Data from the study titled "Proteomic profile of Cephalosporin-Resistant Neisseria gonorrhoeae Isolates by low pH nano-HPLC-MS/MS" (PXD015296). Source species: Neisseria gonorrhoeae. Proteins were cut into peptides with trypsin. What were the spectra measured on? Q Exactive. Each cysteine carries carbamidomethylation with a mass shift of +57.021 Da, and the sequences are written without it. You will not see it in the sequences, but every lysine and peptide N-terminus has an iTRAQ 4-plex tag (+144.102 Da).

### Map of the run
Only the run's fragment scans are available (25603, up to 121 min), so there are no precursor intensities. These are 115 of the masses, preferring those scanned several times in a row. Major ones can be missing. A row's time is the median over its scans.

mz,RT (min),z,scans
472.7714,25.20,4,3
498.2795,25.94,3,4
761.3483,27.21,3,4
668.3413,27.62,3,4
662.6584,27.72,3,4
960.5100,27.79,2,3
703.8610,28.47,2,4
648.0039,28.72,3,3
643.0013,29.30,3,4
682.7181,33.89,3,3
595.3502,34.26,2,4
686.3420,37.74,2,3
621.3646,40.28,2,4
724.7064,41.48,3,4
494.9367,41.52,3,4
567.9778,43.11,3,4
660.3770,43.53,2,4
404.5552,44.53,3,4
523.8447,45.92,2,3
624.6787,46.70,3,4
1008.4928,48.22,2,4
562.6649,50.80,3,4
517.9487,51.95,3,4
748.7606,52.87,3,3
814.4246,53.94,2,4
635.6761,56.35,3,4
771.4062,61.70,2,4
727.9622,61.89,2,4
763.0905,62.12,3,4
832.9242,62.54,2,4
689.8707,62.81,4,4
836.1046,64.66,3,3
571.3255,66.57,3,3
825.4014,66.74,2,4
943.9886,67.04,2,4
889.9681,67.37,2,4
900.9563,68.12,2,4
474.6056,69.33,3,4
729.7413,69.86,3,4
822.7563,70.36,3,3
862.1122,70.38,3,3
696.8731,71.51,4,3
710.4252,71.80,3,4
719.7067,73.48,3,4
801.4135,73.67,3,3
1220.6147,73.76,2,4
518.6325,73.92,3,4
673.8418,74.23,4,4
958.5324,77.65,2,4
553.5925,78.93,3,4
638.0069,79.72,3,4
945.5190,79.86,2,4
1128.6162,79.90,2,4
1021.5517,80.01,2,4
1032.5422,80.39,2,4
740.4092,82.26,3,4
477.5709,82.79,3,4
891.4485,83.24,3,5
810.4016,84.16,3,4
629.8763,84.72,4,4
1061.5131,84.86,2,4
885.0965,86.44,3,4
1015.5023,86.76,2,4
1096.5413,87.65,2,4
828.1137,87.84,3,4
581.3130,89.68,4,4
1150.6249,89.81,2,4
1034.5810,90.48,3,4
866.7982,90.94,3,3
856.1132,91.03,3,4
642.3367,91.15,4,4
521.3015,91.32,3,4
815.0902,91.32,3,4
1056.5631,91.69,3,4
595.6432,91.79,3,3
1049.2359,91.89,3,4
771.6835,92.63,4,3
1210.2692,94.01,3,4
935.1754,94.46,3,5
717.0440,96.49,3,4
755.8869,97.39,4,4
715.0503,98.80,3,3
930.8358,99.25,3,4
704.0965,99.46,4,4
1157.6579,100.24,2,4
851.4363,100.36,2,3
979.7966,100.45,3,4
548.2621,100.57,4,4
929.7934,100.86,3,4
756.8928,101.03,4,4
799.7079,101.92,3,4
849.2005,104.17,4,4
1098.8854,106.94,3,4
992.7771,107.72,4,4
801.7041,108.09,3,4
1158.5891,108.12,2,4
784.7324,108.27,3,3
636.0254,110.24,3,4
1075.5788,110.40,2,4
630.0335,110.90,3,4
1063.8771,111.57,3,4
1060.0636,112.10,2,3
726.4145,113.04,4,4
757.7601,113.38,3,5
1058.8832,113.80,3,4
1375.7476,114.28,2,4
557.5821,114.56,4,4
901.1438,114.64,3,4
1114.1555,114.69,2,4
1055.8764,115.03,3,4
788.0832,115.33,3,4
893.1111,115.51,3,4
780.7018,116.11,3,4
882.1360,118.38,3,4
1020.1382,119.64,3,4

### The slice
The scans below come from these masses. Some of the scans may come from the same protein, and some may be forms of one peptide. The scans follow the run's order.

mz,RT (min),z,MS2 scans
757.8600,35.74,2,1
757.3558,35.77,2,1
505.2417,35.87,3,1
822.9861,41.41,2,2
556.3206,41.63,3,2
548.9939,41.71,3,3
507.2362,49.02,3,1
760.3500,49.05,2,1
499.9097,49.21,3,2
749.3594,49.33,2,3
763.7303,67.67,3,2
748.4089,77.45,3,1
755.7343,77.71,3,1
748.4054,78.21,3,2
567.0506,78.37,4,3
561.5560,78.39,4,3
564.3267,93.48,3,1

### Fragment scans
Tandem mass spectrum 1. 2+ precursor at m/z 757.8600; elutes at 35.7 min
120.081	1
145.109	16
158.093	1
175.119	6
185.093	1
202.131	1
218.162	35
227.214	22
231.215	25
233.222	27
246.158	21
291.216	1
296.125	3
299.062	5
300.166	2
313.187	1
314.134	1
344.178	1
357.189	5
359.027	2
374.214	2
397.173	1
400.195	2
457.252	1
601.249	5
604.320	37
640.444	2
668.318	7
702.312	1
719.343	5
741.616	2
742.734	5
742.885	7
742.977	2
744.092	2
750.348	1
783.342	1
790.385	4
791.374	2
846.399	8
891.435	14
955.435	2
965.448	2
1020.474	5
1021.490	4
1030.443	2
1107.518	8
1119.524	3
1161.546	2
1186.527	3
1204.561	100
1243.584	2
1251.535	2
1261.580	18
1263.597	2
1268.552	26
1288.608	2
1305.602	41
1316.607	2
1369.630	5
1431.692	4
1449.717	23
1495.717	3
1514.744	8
Assignment: TPSETADFM(ox)QAR via the M+1 peak
Posterior probability: 99%
Competing matches: none in contention
Fragment assignments: immonium F at 120.081, tag ion at 145.109, y1-NH3 at 158.093, y1 at 175.119, a1 at 218.162, b1 at 246.158, internal PSE-H2O at 296.125, internal PSE at 314.134, y3-NH3 at 357.189, y3 at 374.214, y4-CH4SO at 457.252, internal PSETAD at 601.249, y5-CH4SO at 604.320, y5 at 668.318, y6-CH4SO at 719.343, y6 at 783.342, y7-CH4SO at 790.385, b7 at 846.399, y8-CH4SO at 891.435, y8 at 955.435, y9-CH4SO at 1020.474, y11-CH4SO at 1204.561, b10-NH3 at 1251.535, b10 at 1268.552

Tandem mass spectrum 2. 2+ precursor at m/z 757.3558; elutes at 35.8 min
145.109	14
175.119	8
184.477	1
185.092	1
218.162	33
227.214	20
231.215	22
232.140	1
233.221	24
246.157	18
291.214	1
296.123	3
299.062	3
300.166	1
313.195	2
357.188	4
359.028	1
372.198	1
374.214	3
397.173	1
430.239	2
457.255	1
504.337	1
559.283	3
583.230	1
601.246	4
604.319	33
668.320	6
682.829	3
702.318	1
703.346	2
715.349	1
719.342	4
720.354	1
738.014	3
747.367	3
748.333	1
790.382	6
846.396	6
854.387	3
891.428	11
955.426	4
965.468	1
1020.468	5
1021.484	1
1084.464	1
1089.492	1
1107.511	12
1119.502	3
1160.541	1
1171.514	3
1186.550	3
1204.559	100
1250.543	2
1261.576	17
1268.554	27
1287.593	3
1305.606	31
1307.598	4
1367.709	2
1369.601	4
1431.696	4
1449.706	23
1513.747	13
Assignment: TPSETADFM(ox)QAR
Posterior probability: 99%
Competing matches: none in contention
Fragment assignments: tag ion at 145.109, y1 at 175.119, a1 at 218.162, b1 at 246.157, y3-NH3 at 357.188, y3 at 374.214, b3 at 430.239, b4 at 559.283, internal PSETAD at 601.246, y5-CH4SO at 604.319, y5 at 668.320, y6-CH4SO at 719.342, y7-CH4SO at 790.382, b7 at 846.396, y7 at 854.387, y8-CH4SO at 891.428, y8 at 955.426, y9-CH4SO at 1020.468, y9 at 1084.464, y10-CH4SO at 1107.511, y10 at 1171.514, y11-CH4SO at 1204.559, b10-H2O at 1250.543, b10 at 1268.554

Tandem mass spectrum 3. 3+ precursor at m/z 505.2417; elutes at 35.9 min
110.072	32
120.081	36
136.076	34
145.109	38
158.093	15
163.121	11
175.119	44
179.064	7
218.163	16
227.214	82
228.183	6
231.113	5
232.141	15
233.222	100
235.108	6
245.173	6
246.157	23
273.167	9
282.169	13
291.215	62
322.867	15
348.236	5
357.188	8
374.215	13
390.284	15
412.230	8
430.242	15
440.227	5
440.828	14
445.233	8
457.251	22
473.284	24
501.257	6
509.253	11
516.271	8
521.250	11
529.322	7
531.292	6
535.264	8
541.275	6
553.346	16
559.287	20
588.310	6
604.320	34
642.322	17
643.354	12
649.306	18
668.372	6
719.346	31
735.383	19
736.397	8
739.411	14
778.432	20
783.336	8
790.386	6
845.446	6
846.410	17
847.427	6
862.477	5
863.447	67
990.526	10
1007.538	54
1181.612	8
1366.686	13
The same neutral mass as scan 2, in a different charge state and at about the same time. Recurring here: that scan's b1, b3, b4, y1 and y3.
Assignment: TPSETADFM(ox)QAR
Posterior probability: 99%
Competing matches: none in contention
Fragment assignments: immonium F at 120.081, tag ion at 145.109, y1-NH3 at 158.093, y1 at 175.119, a1 at 218.163, b1 at 246.157, y3-NH3 at 357.188, y3 at 374.215, b3-H2O at 412.230, b3 at 430.242, y4-CH4SO at 457.251, y4 at 521.250, a4 at 531.292, b4-H2O at 541.275, b4 at 559.287, y5-CH4SO at 604.320, b5-H2O at 642.322, y6-CH4SO at 719.346, y7-CH4SO at 790.386

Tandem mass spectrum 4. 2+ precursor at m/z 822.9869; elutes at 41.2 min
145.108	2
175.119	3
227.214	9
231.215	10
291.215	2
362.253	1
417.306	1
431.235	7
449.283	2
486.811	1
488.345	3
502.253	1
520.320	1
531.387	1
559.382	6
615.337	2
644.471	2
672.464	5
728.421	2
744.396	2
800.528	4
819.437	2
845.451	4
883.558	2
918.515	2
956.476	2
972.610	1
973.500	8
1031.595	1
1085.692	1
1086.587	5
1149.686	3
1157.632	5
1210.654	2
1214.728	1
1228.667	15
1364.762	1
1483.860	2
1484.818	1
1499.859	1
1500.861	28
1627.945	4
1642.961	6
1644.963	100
Assignment: KAAIQTALEGQAR
Posterior probability: 99%
Competing matches: none in contention
Fragment assignments: tag ion at 145.108, y1 at 175.119, b1 at 417.306, y4 at 431.235, b7^2+ at 486.811, b2 at 488.345, a3 at 531.387, b3 at 559.382, a4 at 644.471, b4 at 672.464, y7 at 744.396, b5 at 800.528, y8 at 845.451, b6-H2O at 883.558, y9-NH3 at 956.476, b7 at 972.610, y9 at 973.500, b8 at 1085.692, y10 at 1086.587, y11 at 1157.632, y12-H2O at 1210.654, b9 at 1214.728, y12 at 1228.667, precursor at 1644.963
Another precursor seems to contribute: HGYLLVNNAASAK (2+, m/z 823.47): y1 at 291.215, y2 at 362.253, y3 at 449.283, b3 at 502.253, y4 at 520.320, b4 at 615.337, b5 at 728.421, y8 at 918.515, y9 at 1031.595, y12 at 1364.762

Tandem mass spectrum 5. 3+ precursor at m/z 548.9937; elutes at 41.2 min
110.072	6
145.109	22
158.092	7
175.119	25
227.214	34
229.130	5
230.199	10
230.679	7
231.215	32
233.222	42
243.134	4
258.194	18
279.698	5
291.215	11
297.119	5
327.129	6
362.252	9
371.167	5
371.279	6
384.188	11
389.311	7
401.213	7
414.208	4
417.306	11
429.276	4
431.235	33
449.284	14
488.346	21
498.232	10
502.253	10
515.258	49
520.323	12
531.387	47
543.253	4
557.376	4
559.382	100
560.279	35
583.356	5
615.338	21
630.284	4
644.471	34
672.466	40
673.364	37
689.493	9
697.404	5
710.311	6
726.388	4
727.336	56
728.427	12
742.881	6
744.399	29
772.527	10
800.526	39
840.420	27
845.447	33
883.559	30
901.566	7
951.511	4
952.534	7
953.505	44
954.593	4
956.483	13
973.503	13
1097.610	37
The same neutral mass as scan 4, in a different charge state and at about the same time. Shared peaks include scan 4's b3, b4, b5, y1, y4, y7, y8 and y9.
Assignment: KAAIQTALEGQAR
Posterior probability: 99%
Competing matches: none in contention
Fragment assignments: tag ion at 145.109, y1-NH3 at 158.092, y1 at 175.119, y2-NH3 at 229.130, internal LE at 243.134, a1 at 389.311, y4-NH3 at 414.208, b1 at 417.306, y4 at 431.235, b2 at 488.346, a3 at 531.387, y5-NH3 at 543.253, b3 at 559.382, y5 at 560.279, a4 at 644.471, b4 at 672.466, y6 at 673.364, y7-H2O at 726.388, y7 at 744.399, a5 at 772.527, b5 at 800.526, y8 at 845.447, b6-H2O at 883.559, b6 at 901.566, b7-H2O at 954.593, y9-NH3 at 956.483, y9 at 973.503
Another precursor seems to contribute: HGYLLVNNAASAK (3+, m/z 549.31): y1 at 291.215, y2 at 362.252, y3 at 449.284, b3 at 502.253, y4 at 520.323, b4 at 615.338, b5 at 728.427

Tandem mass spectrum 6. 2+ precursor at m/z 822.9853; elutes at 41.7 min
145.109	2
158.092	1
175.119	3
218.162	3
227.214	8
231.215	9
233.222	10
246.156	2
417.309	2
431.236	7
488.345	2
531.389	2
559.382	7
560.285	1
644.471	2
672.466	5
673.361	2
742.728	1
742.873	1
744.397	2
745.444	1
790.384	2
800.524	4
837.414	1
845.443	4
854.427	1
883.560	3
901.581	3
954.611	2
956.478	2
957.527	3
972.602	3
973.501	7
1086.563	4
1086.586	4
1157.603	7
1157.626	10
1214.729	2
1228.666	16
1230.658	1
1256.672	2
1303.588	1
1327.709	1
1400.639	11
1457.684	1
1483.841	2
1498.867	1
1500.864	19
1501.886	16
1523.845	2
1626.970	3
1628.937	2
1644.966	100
Same precursor as scan 4. The peaks in common include scan 4's y1, y4, y7, y8, y9, y10, y11 and y12.
Assignment: KAAIQTALEGQAR
Posterior probability: 99%
Competing matches: none in contention
Fragment assignments: tag ion at 145.109, y1-NH3 at 158.092, y1 at 175.119, y2 at 246.156, b1 at 417.309, y4 at 431.236, b2 at 488.345, a3 at 531.389, b3 at 559.382, y5 at 560.285, a4 at 644.471, b4 at 672.466, y6 at 673.361, y7 at 744.397, b5 at 800.524, y8 at 845.443, b6-H2O at 883.560, b6 at 901.581, b7-H2O at 954.611, y9-NH3 at 956.478, b7 at 972.602, y9 at 973.501, y10 at 1086.586, y11 at 1157.626, b9 at 1214.729, y12 at 1228.666, precursor at 1644.966

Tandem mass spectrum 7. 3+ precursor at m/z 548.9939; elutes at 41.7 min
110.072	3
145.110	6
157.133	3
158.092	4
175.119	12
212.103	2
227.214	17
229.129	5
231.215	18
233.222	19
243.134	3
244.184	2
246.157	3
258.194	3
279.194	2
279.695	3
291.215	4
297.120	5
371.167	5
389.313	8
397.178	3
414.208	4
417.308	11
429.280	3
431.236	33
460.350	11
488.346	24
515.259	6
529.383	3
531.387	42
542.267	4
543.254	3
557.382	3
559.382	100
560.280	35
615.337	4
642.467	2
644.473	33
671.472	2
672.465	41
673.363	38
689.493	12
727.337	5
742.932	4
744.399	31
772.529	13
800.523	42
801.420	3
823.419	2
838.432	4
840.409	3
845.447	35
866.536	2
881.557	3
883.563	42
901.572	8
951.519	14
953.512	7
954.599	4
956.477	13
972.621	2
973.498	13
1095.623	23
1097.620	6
The same precursor as scan 5. The peaks in common include scan 5's b5, b6, y1, y4, y5, y6, y7 and y8.
Assignment: KAAIQTALEGQAR
Posterior probability: 99%
Competing matches: none in contention
Fragment assignments: tag ion at 145.110, y1-NH3 at 158.092, y1 at 175.119, y2-NH3 at 229.129, internal LE at 243.134, y2 at 246.157, a1 at 389.313, y4-NH3 at 414.208, b1 at 417.308, y4 at 431.236, a2 at 460.350, b2 at 488.346, a3 at 531.387, y5-H2O at 542.267, y5-NH3 at 543.254, b3 at 559.382, y5 at 560.280, a4 at 644.473, b4 at 672.465, y6 at 673.363, y7 at 744.399, a5 at 772.529, b5 at 800.523, y8 at 845.447, b6-H2O at 883.563, b6 at 901.572, b7-H2O at 954.599, y9-NH3 at 956.477

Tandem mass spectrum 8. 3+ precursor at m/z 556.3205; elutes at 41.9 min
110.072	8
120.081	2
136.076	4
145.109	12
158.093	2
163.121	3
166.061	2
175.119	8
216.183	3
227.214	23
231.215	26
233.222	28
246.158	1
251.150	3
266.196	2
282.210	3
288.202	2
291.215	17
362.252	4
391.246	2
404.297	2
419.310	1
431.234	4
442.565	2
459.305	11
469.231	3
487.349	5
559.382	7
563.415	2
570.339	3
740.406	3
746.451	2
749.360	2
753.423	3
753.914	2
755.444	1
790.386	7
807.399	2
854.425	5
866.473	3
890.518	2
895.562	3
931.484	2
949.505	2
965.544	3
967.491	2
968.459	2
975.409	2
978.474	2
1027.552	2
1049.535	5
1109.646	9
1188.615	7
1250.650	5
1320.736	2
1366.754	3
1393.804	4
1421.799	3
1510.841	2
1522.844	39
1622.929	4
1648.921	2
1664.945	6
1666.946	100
Assignment: KAAIQTALEGQAR + a sodium ion in place of a proton (+21.982 Da) (site open)
Posterior probability: 40%
Competing matches: another sequence or form (60%)
Fragment assignments: tag ion at 145.109, y1-NH3 at 158.093, y1 at 175.119, y2 at 246.158, y4 at 431.234, b3 at 559.382, y7-NH3 at 749.360, y12 at 1250.650, a11 at 1393.804, b11 at 1421.799, precursor at 1666.946

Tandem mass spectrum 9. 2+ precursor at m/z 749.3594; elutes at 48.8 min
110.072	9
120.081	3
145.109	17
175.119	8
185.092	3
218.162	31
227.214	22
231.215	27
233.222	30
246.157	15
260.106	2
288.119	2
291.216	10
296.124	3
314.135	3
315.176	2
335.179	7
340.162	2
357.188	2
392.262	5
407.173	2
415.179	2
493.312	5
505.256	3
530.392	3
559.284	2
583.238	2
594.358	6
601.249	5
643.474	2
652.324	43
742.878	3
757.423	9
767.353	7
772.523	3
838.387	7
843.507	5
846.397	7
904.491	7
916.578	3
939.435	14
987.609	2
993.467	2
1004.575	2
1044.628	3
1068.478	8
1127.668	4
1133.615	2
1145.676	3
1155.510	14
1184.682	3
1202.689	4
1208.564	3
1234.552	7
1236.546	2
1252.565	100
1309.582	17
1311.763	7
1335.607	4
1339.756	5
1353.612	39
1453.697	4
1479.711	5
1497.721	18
Relative to scan 2, this peptide measures about 15.99 Da lighter. The peaks in common include that scan's b1, b4, b7 and y1. Moved by the same mass: that scan's b10 to 1252.565, y5 to 652.324, y7 to 838.387, y8 to 939.435, y9 to 1068.478.
Assignment: TPSETADFMQAR
Posterior probability: 99%
Competing matches: none in contention
Fragment assignments: immonium F at 120.081, tag ion at 145.109, y1 at 175.119, internal PS at 185.092, a1 at 218.162, b1 at 246.157, internal MQ at 260.106, internal TAD at 288.119, internal PSE-H2O at 296.124, internal PSE at 314.135, y3-NH3 at 357.188, internal FMQ at 407.173, y4 at 505.256, b4 at 559.284, internal PSETAD at 601.249, y5 at 652.324, y6 at 767.353, y7 at 838.387, b7 at 846.397, y8 at 939.435, b8 at 993.467, y9 at 1068.478, y10 at 1155.510, b10-H2O at 1234.552, b10 at 1252.565, precursor at 1497.721

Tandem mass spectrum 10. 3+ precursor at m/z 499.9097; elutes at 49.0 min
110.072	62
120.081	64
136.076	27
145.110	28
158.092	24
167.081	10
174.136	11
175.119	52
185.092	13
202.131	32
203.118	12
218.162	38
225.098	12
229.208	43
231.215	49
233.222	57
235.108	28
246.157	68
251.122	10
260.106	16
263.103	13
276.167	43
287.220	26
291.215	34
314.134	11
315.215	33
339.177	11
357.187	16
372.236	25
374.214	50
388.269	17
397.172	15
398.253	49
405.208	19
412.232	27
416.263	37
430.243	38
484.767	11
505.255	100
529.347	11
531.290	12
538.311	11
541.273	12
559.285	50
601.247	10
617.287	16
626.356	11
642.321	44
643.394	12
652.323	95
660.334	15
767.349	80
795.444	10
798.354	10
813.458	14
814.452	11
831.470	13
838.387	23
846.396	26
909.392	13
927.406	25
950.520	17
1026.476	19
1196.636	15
Same neutral mass as scan 9, at another charge and at about the same time. Recurring here: that scan's b1, b4, b7, y1, y4, y5, y6 and y7.
Assignment: TPSETADFMQAR
Posterior probability: 99%
Competing matches: none in contention
Fragment assignments: immonium F at 120.081, tag ion at 145.110, y1-NH3 at 158.092, internal PS-H2O at 167.081, y1 at 175.119, internal PS at 185.092, a1 at 218.162, internal DF-CO at 235.108, b1 at 246.157, internal MQ at 260.106, internal DF at 263.103, internal PSE at 314.134, a2 at 315.215, y3-NH3 at 357.187, y3 at 374.214, b3-H2O at 412.232, b3 at 430.243, y4 at 505.255, a4 at 531.290, b4-H2O at 541.273, b4 at 559.285, internal PSETAD at 601.247, b5-H2O at 642.321, y5 at 652.323, b5 at 660.334, y6 at 767.349, y7 at 838.387, b7 at 846.396
Another precursor seems to contribute: GITINTSHVEYETETR (4+, m/z 499.26): y2 at 276.167, y3 at 405.208, b3 at 416.263, b4 at 529.347, b5 at 643.394, b7 at 831.470, y7 at 927.406, y8 at 1026.476, b10 at 1196.636

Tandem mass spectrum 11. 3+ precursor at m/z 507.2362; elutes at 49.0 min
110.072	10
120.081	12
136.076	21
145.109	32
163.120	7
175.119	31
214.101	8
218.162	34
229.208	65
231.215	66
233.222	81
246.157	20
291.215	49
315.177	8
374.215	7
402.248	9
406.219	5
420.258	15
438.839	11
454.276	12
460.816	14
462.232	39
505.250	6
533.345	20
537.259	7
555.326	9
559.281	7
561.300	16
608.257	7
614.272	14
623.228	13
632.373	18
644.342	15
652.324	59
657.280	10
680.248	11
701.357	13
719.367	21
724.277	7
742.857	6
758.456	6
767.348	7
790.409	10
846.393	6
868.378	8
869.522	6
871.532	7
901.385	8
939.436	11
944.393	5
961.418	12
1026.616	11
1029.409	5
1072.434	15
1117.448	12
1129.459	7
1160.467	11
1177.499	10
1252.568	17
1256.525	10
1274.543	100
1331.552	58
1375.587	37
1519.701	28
Against scan 10, this peptide measures about 21.98 Da heavier. The peaks in common include that scan's b1, y1, y3, y4, y5 and y6. Shifted by that mass: that scan's b7 to 868.378.
Assignment: TPSETADFMQAR with a sodium ion in place of a proton (+21.982 Da) (unlocalised)
Posterior probability: 90%
Competing matches: none in contention
Fragment assignments: immonium F at 120.081, tag ion at 145.109, y1 at 175.119, a1 at 218.162, b1 at 246.157, y3 at 374.215, a3 at 402.248, y4 at 505.250, internal PSE(na)TAD at 623.228, y5 at 652.324, y6 at 767.348, b7 at 868.378, y8 at 939.436, y10-NH3 at 1160.467, y10 at 1177.499, b10-H2O at 1256.525, b10 at 1274.543, precursor at 1519.701

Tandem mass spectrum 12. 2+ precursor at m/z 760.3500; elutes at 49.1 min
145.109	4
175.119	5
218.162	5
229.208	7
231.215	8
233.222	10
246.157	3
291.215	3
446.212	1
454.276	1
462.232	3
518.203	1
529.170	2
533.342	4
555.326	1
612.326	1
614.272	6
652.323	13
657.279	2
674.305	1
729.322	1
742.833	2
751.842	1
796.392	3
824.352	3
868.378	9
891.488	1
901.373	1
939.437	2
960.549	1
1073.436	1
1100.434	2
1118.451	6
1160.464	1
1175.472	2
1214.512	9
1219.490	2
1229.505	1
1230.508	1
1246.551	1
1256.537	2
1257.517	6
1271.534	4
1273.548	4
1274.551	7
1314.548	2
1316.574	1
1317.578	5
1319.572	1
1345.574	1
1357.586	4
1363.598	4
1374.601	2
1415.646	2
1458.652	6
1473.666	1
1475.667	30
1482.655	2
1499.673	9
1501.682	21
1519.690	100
Assignment: TPSETADFMQAR, carrying a sodium ion in place of a proton (+21.982 Da) at an undetermined site
Posterior probability: 40%
Competing matches: another sequence or form (60%)
Fragment assignments: tag ion at 145.109, y1 at 175.119, a1 at 218.162, b1 at 246.157, y5 at 652.323, precursor-NH3^2+ at 751.842, b7 at 868.378, y8 at 939.437, y9-NH3 at 1073.436, y10-NH3 at 1160.464, a10 at 1246.551, b10-H2O at 1256.537, b10-NH3 at 1257.517, b10 at 1274.551, a11 at 1317.578, b11 at 1345.574, precursor at 1519.690

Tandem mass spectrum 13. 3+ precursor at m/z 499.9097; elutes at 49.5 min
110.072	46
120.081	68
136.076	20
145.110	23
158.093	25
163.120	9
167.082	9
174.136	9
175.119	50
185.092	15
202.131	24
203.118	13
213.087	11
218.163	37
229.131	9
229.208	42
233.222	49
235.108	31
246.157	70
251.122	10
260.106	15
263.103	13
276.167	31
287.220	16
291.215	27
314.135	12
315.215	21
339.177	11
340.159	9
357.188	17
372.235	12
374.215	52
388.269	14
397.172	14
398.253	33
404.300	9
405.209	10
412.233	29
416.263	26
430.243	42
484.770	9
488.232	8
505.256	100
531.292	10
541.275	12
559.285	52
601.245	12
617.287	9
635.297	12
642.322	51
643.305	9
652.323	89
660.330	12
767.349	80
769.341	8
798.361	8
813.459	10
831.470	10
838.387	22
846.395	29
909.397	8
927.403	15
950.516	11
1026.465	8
The same precursor as scan 10. Shared peaks include scan 10's b5, b7, y1, y3, y4, y5, y6 and y7.
Assignment: TPSETADFMQAR
Posterior probability: 99%
Competing matches: none in contention
Fragment assignments: immonium F at 120.081, tag ion at 145.110, y1-NH3 at 158.093, internal PS-H2O at 167.082, y1 at 175.119, internal PS at 185.092, a1 at 218.163, y2-NH3 at 229.131, internal DF-CO at 235.108, b1 at 246.157, internal MQ at 260.106, internal DF at 263.103, internal PSE at 314.135, a2 at 315.215, y3-NH3 at 357.188, y3 at 374.215, b3-H2O at 412.233, b3 at 430.243, y4-NH3 at 488.232, y4 at 505.256, a4 at 531.292, b4-H2O at 541.275, b4 at 559.285, internal PSETAD at 601.245, y5-NH3 at 635.297, b5-H2O at 642.322, y5 at 652.323, b5 at 660.330, y6 at 767.349, y7 at 838.387, b7 at 846.395

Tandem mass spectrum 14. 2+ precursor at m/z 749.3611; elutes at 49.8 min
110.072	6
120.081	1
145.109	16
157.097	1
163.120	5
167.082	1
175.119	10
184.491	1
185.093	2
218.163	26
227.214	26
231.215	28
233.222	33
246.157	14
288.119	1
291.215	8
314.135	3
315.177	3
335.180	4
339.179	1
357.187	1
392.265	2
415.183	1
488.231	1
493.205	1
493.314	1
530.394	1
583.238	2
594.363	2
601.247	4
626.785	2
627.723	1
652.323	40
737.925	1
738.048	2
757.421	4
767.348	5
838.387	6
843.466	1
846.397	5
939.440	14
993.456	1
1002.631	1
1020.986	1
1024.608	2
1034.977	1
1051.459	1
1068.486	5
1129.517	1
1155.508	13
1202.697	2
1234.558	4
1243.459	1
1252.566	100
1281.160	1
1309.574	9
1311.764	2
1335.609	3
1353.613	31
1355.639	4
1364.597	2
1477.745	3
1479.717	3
Same neutral mass as scan 10, at another charge. The peaks in common include scan 10's b1, b7, y1, y5, y6 and y7.
Assignment: TPSETADFMQAR
Posterior probability: 99%
Competing matches: none in contention
Fragment assignments: immonium F at 120.081, tag ion at 145.109, internal PS-CO at 157.097, internal PS-H2O at 167.082, y1 at 175.119, internal PS at 185.093, a1 at 218.163, b1 at 246.157, internal TAD at 288.119, internal PSE at 314.135, y3-NH3 at 357.187, internal PSET at 415.183, y4-NH3 at 488.231, internal PSETAD at 601.247, y11^2+ at 626.785, y5 at 652.323, y6 at 767.348, y7 at 838.387, b7 at 846.397, y8 at 939.440, b8 at 993.456, y9-NH3 at 1051.459, y9 at 1068.486, y10 at 1155.508, b10-H2O at 1234.558, b10 at 1252.566

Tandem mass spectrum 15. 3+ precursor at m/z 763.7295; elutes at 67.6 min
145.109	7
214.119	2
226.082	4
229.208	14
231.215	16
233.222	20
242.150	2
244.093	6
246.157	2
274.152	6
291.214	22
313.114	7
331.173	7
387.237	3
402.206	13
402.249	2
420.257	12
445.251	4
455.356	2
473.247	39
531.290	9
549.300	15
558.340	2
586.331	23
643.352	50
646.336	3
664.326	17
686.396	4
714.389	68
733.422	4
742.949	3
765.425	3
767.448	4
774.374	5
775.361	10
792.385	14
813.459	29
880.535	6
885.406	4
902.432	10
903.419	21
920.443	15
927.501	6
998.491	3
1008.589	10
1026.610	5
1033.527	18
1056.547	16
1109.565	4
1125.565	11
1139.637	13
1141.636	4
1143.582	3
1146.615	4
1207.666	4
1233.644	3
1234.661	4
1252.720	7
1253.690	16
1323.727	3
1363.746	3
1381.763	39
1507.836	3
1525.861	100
Assignment: ADAALGAVNESLLQQDEEK
Posterior probability: 99%
Competing matches: none in contention
Fragment assignments: tag ion at 145.109, internal VN at 214.119, internal NE-H2O at 226.082, internal LQ at 242.150, internal NE at 244.093, y1 at 291.214, b2 at 331.173, b3 at 402.206, y2-H2O at 402.249, y2 at 420.257, a4 at 445.251, b4 at 473.247, y3-H2O at 531.290, y3 at 549.300, a5 at 558.340, b5 at 586.331, b6 at 643.352, y4 at 664.326, a7 at 686.396, b7 at 714.389, y5-H2O at 774.374, y5-NH3 at 775.361, y5 at 792.385, b8 at 813.459, y6-H2O at 902.432, y6-NH3 at 903.419, y6 at 920.443, b9 at 927.501, y7 at 1033.527, b10 at 1056.547, b11-H2O at 1125.565, b11 at 1143.582, y8 at 1146.615, y9 at 1233.644

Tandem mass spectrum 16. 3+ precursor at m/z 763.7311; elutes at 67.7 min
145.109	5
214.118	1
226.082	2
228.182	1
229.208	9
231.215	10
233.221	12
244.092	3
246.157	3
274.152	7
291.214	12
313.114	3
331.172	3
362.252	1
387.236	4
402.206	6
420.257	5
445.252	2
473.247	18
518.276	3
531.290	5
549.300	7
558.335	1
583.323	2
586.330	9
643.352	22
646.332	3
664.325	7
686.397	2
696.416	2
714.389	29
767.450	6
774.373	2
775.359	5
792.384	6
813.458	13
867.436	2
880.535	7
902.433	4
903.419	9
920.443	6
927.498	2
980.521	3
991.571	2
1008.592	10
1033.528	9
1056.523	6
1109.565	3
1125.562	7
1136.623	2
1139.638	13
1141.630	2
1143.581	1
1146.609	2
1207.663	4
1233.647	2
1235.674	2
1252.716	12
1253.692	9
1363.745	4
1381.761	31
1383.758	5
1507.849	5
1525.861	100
The same precursor as scan 15 and at about the same time. Recurring here: that scan's y2, y3, y4, y5, y6, y7, y8 and y9.
Assignment: ADAALGAVNESLLQQDEEK
Posterior probability: 99%
Competing matches: none in contention
Fragment assignments: tag ion at 145.109, internal VN at 214.118, internal NE-H2O at 226.082, internal NE at 244.092, y1 at 291.214, b2 at 331.172, b3 at 402.206, y2 at 420.257, a4 at 445.252, b4 at 473.247, y3-H2O at 531.290, y3 at 549.300, a5 at 558.335, b5 at 586.330, b6 at 643.352, y4 at 664.325, a7 at 686.397, b7 at 714.389, y5-H2O at 774.373, y5-NH3 at 775.359, y5 at 792.384, b8 at 813.458, y6-H2O at 902.433, y6-NH3 at 903.419, y6 at 920.443, b9 at 927.498, y7 at 1033.528, b11-H2O at 1125.562, b11 at 1143.581, y8 at 1146.609, y9 at 1233.647

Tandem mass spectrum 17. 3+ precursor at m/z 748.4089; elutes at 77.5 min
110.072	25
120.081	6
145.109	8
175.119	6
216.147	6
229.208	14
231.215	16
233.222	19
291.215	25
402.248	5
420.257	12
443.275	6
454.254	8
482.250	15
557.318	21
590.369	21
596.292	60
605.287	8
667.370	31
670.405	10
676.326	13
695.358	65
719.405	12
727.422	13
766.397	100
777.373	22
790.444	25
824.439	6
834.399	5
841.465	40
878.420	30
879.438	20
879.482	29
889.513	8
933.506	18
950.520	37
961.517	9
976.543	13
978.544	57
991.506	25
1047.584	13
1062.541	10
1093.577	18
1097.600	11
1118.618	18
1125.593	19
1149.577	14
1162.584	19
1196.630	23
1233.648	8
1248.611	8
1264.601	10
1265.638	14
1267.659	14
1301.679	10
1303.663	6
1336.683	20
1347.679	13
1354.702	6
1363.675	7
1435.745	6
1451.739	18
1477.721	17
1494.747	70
Assignment: ALNNLGNHFAASVAEGLEK
Posterior probability: 99%
Competing matches: none in contention
Fragment assignments: immonium H at 110.072, immonium F at 120.081, tag ion at 145.109, b1 at 216.147, y1 at 291.215, y2-H2O at 402.248, y2 at 420.257, b3 at 443.275, b4 at 557.318, y4 at 590.369, b5 at 670.405, y5 at 719.405, b6 at 727.422, y6 at 790.444, b7-NH3 at 824.439, b7 at 841.465, y7 at 889.513, y8 at 976.543, y9 at 1047.584, a9 at 1097.600, y10 at 1118.618, b9 at 1125.593, b10 at 1196.630, b11 at 1267.659, b12-H2O at 1336.683, b12 at 1354.702
Another precursor seems to contribute: EAHNVALVDSAITTAEETAR (3+, m/z 748.05): y1 at 175.119, b3 at 482.250, b4 at 596.292, y5 at 605.287, y6 at 676.326, b5 at 695.358, b6 at 766.397, y7 at 777.373, y8 at 878.420, b7 at 879.482, b8 at 978.544, y9 at 991.506, y10 at 1062.541, b9 at 1093.577, y11 at 1149.577, y12 at 1264.601, y13 at 1363.675

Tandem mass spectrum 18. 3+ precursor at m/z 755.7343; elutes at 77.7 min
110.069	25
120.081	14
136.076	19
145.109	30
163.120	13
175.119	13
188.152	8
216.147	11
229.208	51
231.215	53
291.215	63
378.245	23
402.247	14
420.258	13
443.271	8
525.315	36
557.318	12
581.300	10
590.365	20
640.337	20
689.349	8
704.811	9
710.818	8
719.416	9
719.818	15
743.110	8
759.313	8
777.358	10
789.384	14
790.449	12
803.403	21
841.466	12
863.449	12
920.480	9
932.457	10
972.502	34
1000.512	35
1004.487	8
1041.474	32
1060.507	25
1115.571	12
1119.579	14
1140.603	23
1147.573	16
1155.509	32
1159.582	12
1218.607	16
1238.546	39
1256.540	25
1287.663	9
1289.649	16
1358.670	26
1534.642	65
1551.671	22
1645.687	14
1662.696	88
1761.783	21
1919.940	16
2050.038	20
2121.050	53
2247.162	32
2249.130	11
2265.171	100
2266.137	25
Assignment: not identified

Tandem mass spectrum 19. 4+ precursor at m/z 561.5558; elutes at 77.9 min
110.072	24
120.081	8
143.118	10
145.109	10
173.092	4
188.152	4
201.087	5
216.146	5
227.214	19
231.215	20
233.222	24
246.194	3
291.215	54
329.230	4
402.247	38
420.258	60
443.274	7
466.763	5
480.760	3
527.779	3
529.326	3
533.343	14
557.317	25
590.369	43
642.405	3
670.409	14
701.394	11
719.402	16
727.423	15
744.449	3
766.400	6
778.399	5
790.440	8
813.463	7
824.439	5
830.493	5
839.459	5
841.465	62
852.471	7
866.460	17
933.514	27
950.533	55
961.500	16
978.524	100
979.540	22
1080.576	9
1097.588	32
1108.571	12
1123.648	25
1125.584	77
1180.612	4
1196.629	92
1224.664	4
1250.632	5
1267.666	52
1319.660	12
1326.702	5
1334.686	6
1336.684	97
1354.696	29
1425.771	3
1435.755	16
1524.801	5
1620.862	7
The same neutral mass as scan 17, in a different charge state and at about the same time. The peaks in common include scan 17's b10, b11, b12, y1, y2, y4, y5 and y6.
Assignment: ALNNLGNHFAASVAEGLEK
Posterior probability: 99%
Competing matches: none in contention
Fragment assignments: immonium H at 110.072, immonium F at 120.081, tag ion at 145.109, internal AE-CO at 173.092, a1 at 188.152, internal AE at 201.087, b1 at 216.146, y1 at 291.215, b2 at 329.230, y2-H2O at 402.247, y2 at 420.258, b3 at 443.274, b8-H2O^2+ at 480.760, a4 at 529.326, y3 at 533.343, b4 at 557.317, y4 at 590.369, y5-H2O at 701.394, y5 at 719.402, b6 at 727.423, y14-H2O^2+ at 778.399, y6 at 790.440, b7-NH3 at 824.439, b7 at 841.465, a8 at 950.533, b8-NH3 at 961.500, b8 at 978.524, b9-NH3 at 1108.571, b9 at 1125.584, b10 at 1196.629, b11-NH3 at 1250.632, b11 at 1267.666, a12 at 1326.702, b12-H2O at 1336.684, b12 at 1354.696, b13-H2O at 1435.755, b14 at 1524.801

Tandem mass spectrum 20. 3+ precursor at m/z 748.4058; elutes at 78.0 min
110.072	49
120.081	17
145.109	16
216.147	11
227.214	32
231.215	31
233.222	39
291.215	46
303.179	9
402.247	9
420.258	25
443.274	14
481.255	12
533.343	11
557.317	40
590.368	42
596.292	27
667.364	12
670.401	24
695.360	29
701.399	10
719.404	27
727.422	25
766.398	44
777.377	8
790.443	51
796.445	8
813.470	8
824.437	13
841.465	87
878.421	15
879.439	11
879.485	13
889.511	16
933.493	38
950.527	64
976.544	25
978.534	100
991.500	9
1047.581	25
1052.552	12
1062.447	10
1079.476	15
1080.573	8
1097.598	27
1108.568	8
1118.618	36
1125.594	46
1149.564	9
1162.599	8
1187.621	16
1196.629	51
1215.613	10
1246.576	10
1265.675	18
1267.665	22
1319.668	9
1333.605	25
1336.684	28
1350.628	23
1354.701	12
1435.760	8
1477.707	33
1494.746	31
The same neutral mass as scan 19, at another charge and at about the same time. Recurring here: that scan's b11, b12, y1, y2, y3, y4, y5 and y6.
Assignment: ALNNLGNHFAASVAEGLEK
Posterior probability: 99%
Competing matches: none in contention
Fragment assignments: immonium H at 110.072, immonium F at 120.081, tag ion at 145.109, b1 at 216.147, y1 at 291.215, y2-H2O at 402.247, y2 at 420.258, b3 at 443.274, b8-NH3^2+ at 481.255, y3 at 533.343, b4 at 557.317, y4 at 590.368, b5 at 670.401, y5-H2O at 701.399, y5 at 719.404, b6 at 727.422, y6 at 790.443, a7 at 813.470, b7-NH3 at 824.437, b7 at 841.465, y7 at 889.511, y8 at 976.544, y9 at 1047.581, a9 at 1097.598, b9-NH3 at 1108.568, y10 at 1118.618, b9 at 1125.594, b10 at 1196.629, b11 at 1267.665, b12-H2O at 1336.684, b12 at 1354.701, b13-H2O at 1435.760

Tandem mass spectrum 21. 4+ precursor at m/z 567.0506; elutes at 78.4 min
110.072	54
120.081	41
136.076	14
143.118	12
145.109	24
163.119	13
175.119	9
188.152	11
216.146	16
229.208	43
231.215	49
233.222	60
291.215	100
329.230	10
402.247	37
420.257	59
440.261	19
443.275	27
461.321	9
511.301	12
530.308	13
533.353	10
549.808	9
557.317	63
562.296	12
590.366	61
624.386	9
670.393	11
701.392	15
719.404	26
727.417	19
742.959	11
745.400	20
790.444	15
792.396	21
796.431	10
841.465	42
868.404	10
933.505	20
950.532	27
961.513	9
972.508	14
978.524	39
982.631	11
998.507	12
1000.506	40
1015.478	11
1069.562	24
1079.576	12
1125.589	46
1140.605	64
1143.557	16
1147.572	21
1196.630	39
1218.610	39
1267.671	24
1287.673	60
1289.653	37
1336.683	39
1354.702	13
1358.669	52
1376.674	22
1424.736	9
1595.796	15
Assignment: unassigned

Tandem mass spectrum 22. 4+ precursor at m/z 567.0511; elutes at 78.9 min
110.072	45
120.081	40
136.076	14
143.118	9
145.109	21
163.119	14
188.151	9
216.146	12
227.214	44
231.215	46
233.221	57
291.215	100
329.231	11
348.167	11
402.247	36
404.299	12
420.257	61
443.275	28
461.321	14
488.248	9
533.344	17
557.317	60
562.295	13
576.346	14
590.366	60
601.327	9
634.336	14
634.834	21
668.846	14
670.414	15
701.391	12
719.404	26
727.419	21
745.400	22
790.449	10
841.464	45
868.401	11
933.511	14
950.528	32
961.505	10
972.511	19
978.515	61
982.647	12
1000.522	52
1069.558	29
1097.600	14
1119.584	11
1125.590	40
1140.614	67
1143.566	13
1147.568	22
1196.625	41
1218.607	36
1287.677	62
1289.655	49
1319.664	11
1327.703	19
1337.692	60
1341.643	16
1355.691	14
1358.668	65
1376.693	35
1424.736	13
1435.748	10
Assignment: no reliable match

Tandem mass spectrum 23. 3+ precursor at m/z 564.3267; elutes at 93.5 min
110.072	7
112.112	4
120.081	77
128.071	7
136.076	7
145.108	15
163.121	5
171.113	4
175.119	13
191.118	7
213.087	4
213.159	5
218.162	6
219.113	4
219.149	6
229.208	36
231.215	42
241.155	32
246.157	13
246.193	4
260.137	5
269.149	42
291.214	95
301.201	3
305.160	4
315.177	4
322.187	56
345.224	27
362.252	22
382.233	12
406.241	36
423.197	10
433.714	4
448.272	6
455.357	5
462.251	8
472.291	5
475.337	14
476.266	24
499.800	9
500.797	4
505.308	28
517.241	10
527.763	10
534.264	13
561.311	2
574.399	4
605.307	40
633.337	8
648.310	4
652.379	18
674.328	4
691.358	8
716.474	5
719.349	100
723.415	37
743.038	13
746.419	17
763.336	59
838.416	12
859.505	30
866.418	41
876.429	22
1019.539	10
Assignment: DYPQDIVAAVLAK
Posterior probability: 99%
Competing matches: none in contention
Fragment assignments: immonium Y at 136.076, tag ion at 145.108, b1 at 260.137, y1 at 291.214, y2-NH3 at 345.224, y2 at 362.252, b2 at 423.197, y3 at 475.337, y4 at 574.399, b4 at 648.310, y6 at 716.474, b5 at 763.336, b6 at 876.429

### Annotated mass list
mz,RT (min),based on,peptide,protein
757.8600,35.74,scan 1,TPSETADFM(ox)QAR via the M+1 peak,glyS
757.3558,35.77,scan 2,TPSETADFM(ox)QAR,glyS
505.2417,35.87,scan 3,TPSETADFM(ox)QAR,glyS
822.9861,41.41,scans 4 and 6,KAAIQTALEGQAR,glyS
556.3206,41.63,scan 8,KAAIQTALEGQAR with a sodium ion in place of a proton (+21.982 Da) (unlocalised) (only a guess),"glyS, if the peptide is right"
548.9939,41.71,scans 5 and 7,KAAIQTALEGQAR,glyS
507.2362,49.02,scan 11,"TPSETADFMQAR and a sodium ion in place of a proton (+21.982 Da), position not fixed by the fragments",glyS
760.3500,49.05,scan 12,TPSETADFMQAR with a sodium ion in place of a proton (+21.982 Da) (unlocalised) (only a guess),"glyS, if the peptide is right"
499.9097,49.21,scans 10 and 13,TPSETADFMQAR,glyS
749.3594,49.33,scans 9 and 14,TPSETADFMQAR,glyS
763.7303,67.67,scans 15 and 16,ADAALGAVNESLLQQDEEK,glyS
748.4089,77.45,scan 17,ALNNLGNHFAASVAEGLEK,glyS
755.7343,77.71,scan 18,unassigned,-
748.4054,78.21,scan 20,ALNNLGNHFAASVAEGLEK,glyS
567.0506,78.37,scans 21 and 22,unassigned,-
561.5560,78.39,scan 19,ALNNLGNHFAASVAEGLEK,glyS
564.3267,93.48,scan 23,DYPQDIVAAVLAK,glyS

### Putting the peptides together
- Scans 1, 2, 3, 4, 5, 6, 7, 9, 10, 11, 13, 14, 15, 16, 17, 19, 20 and 23: 5 peptides of Glycine--tRNA ligase beta subunit (glyS, B4RJG3). These scans cover residues 19-37, 224-236, 519-530, 538-550 and 591-609 of its 687 residues. Scans 8 and 12 may belong here too.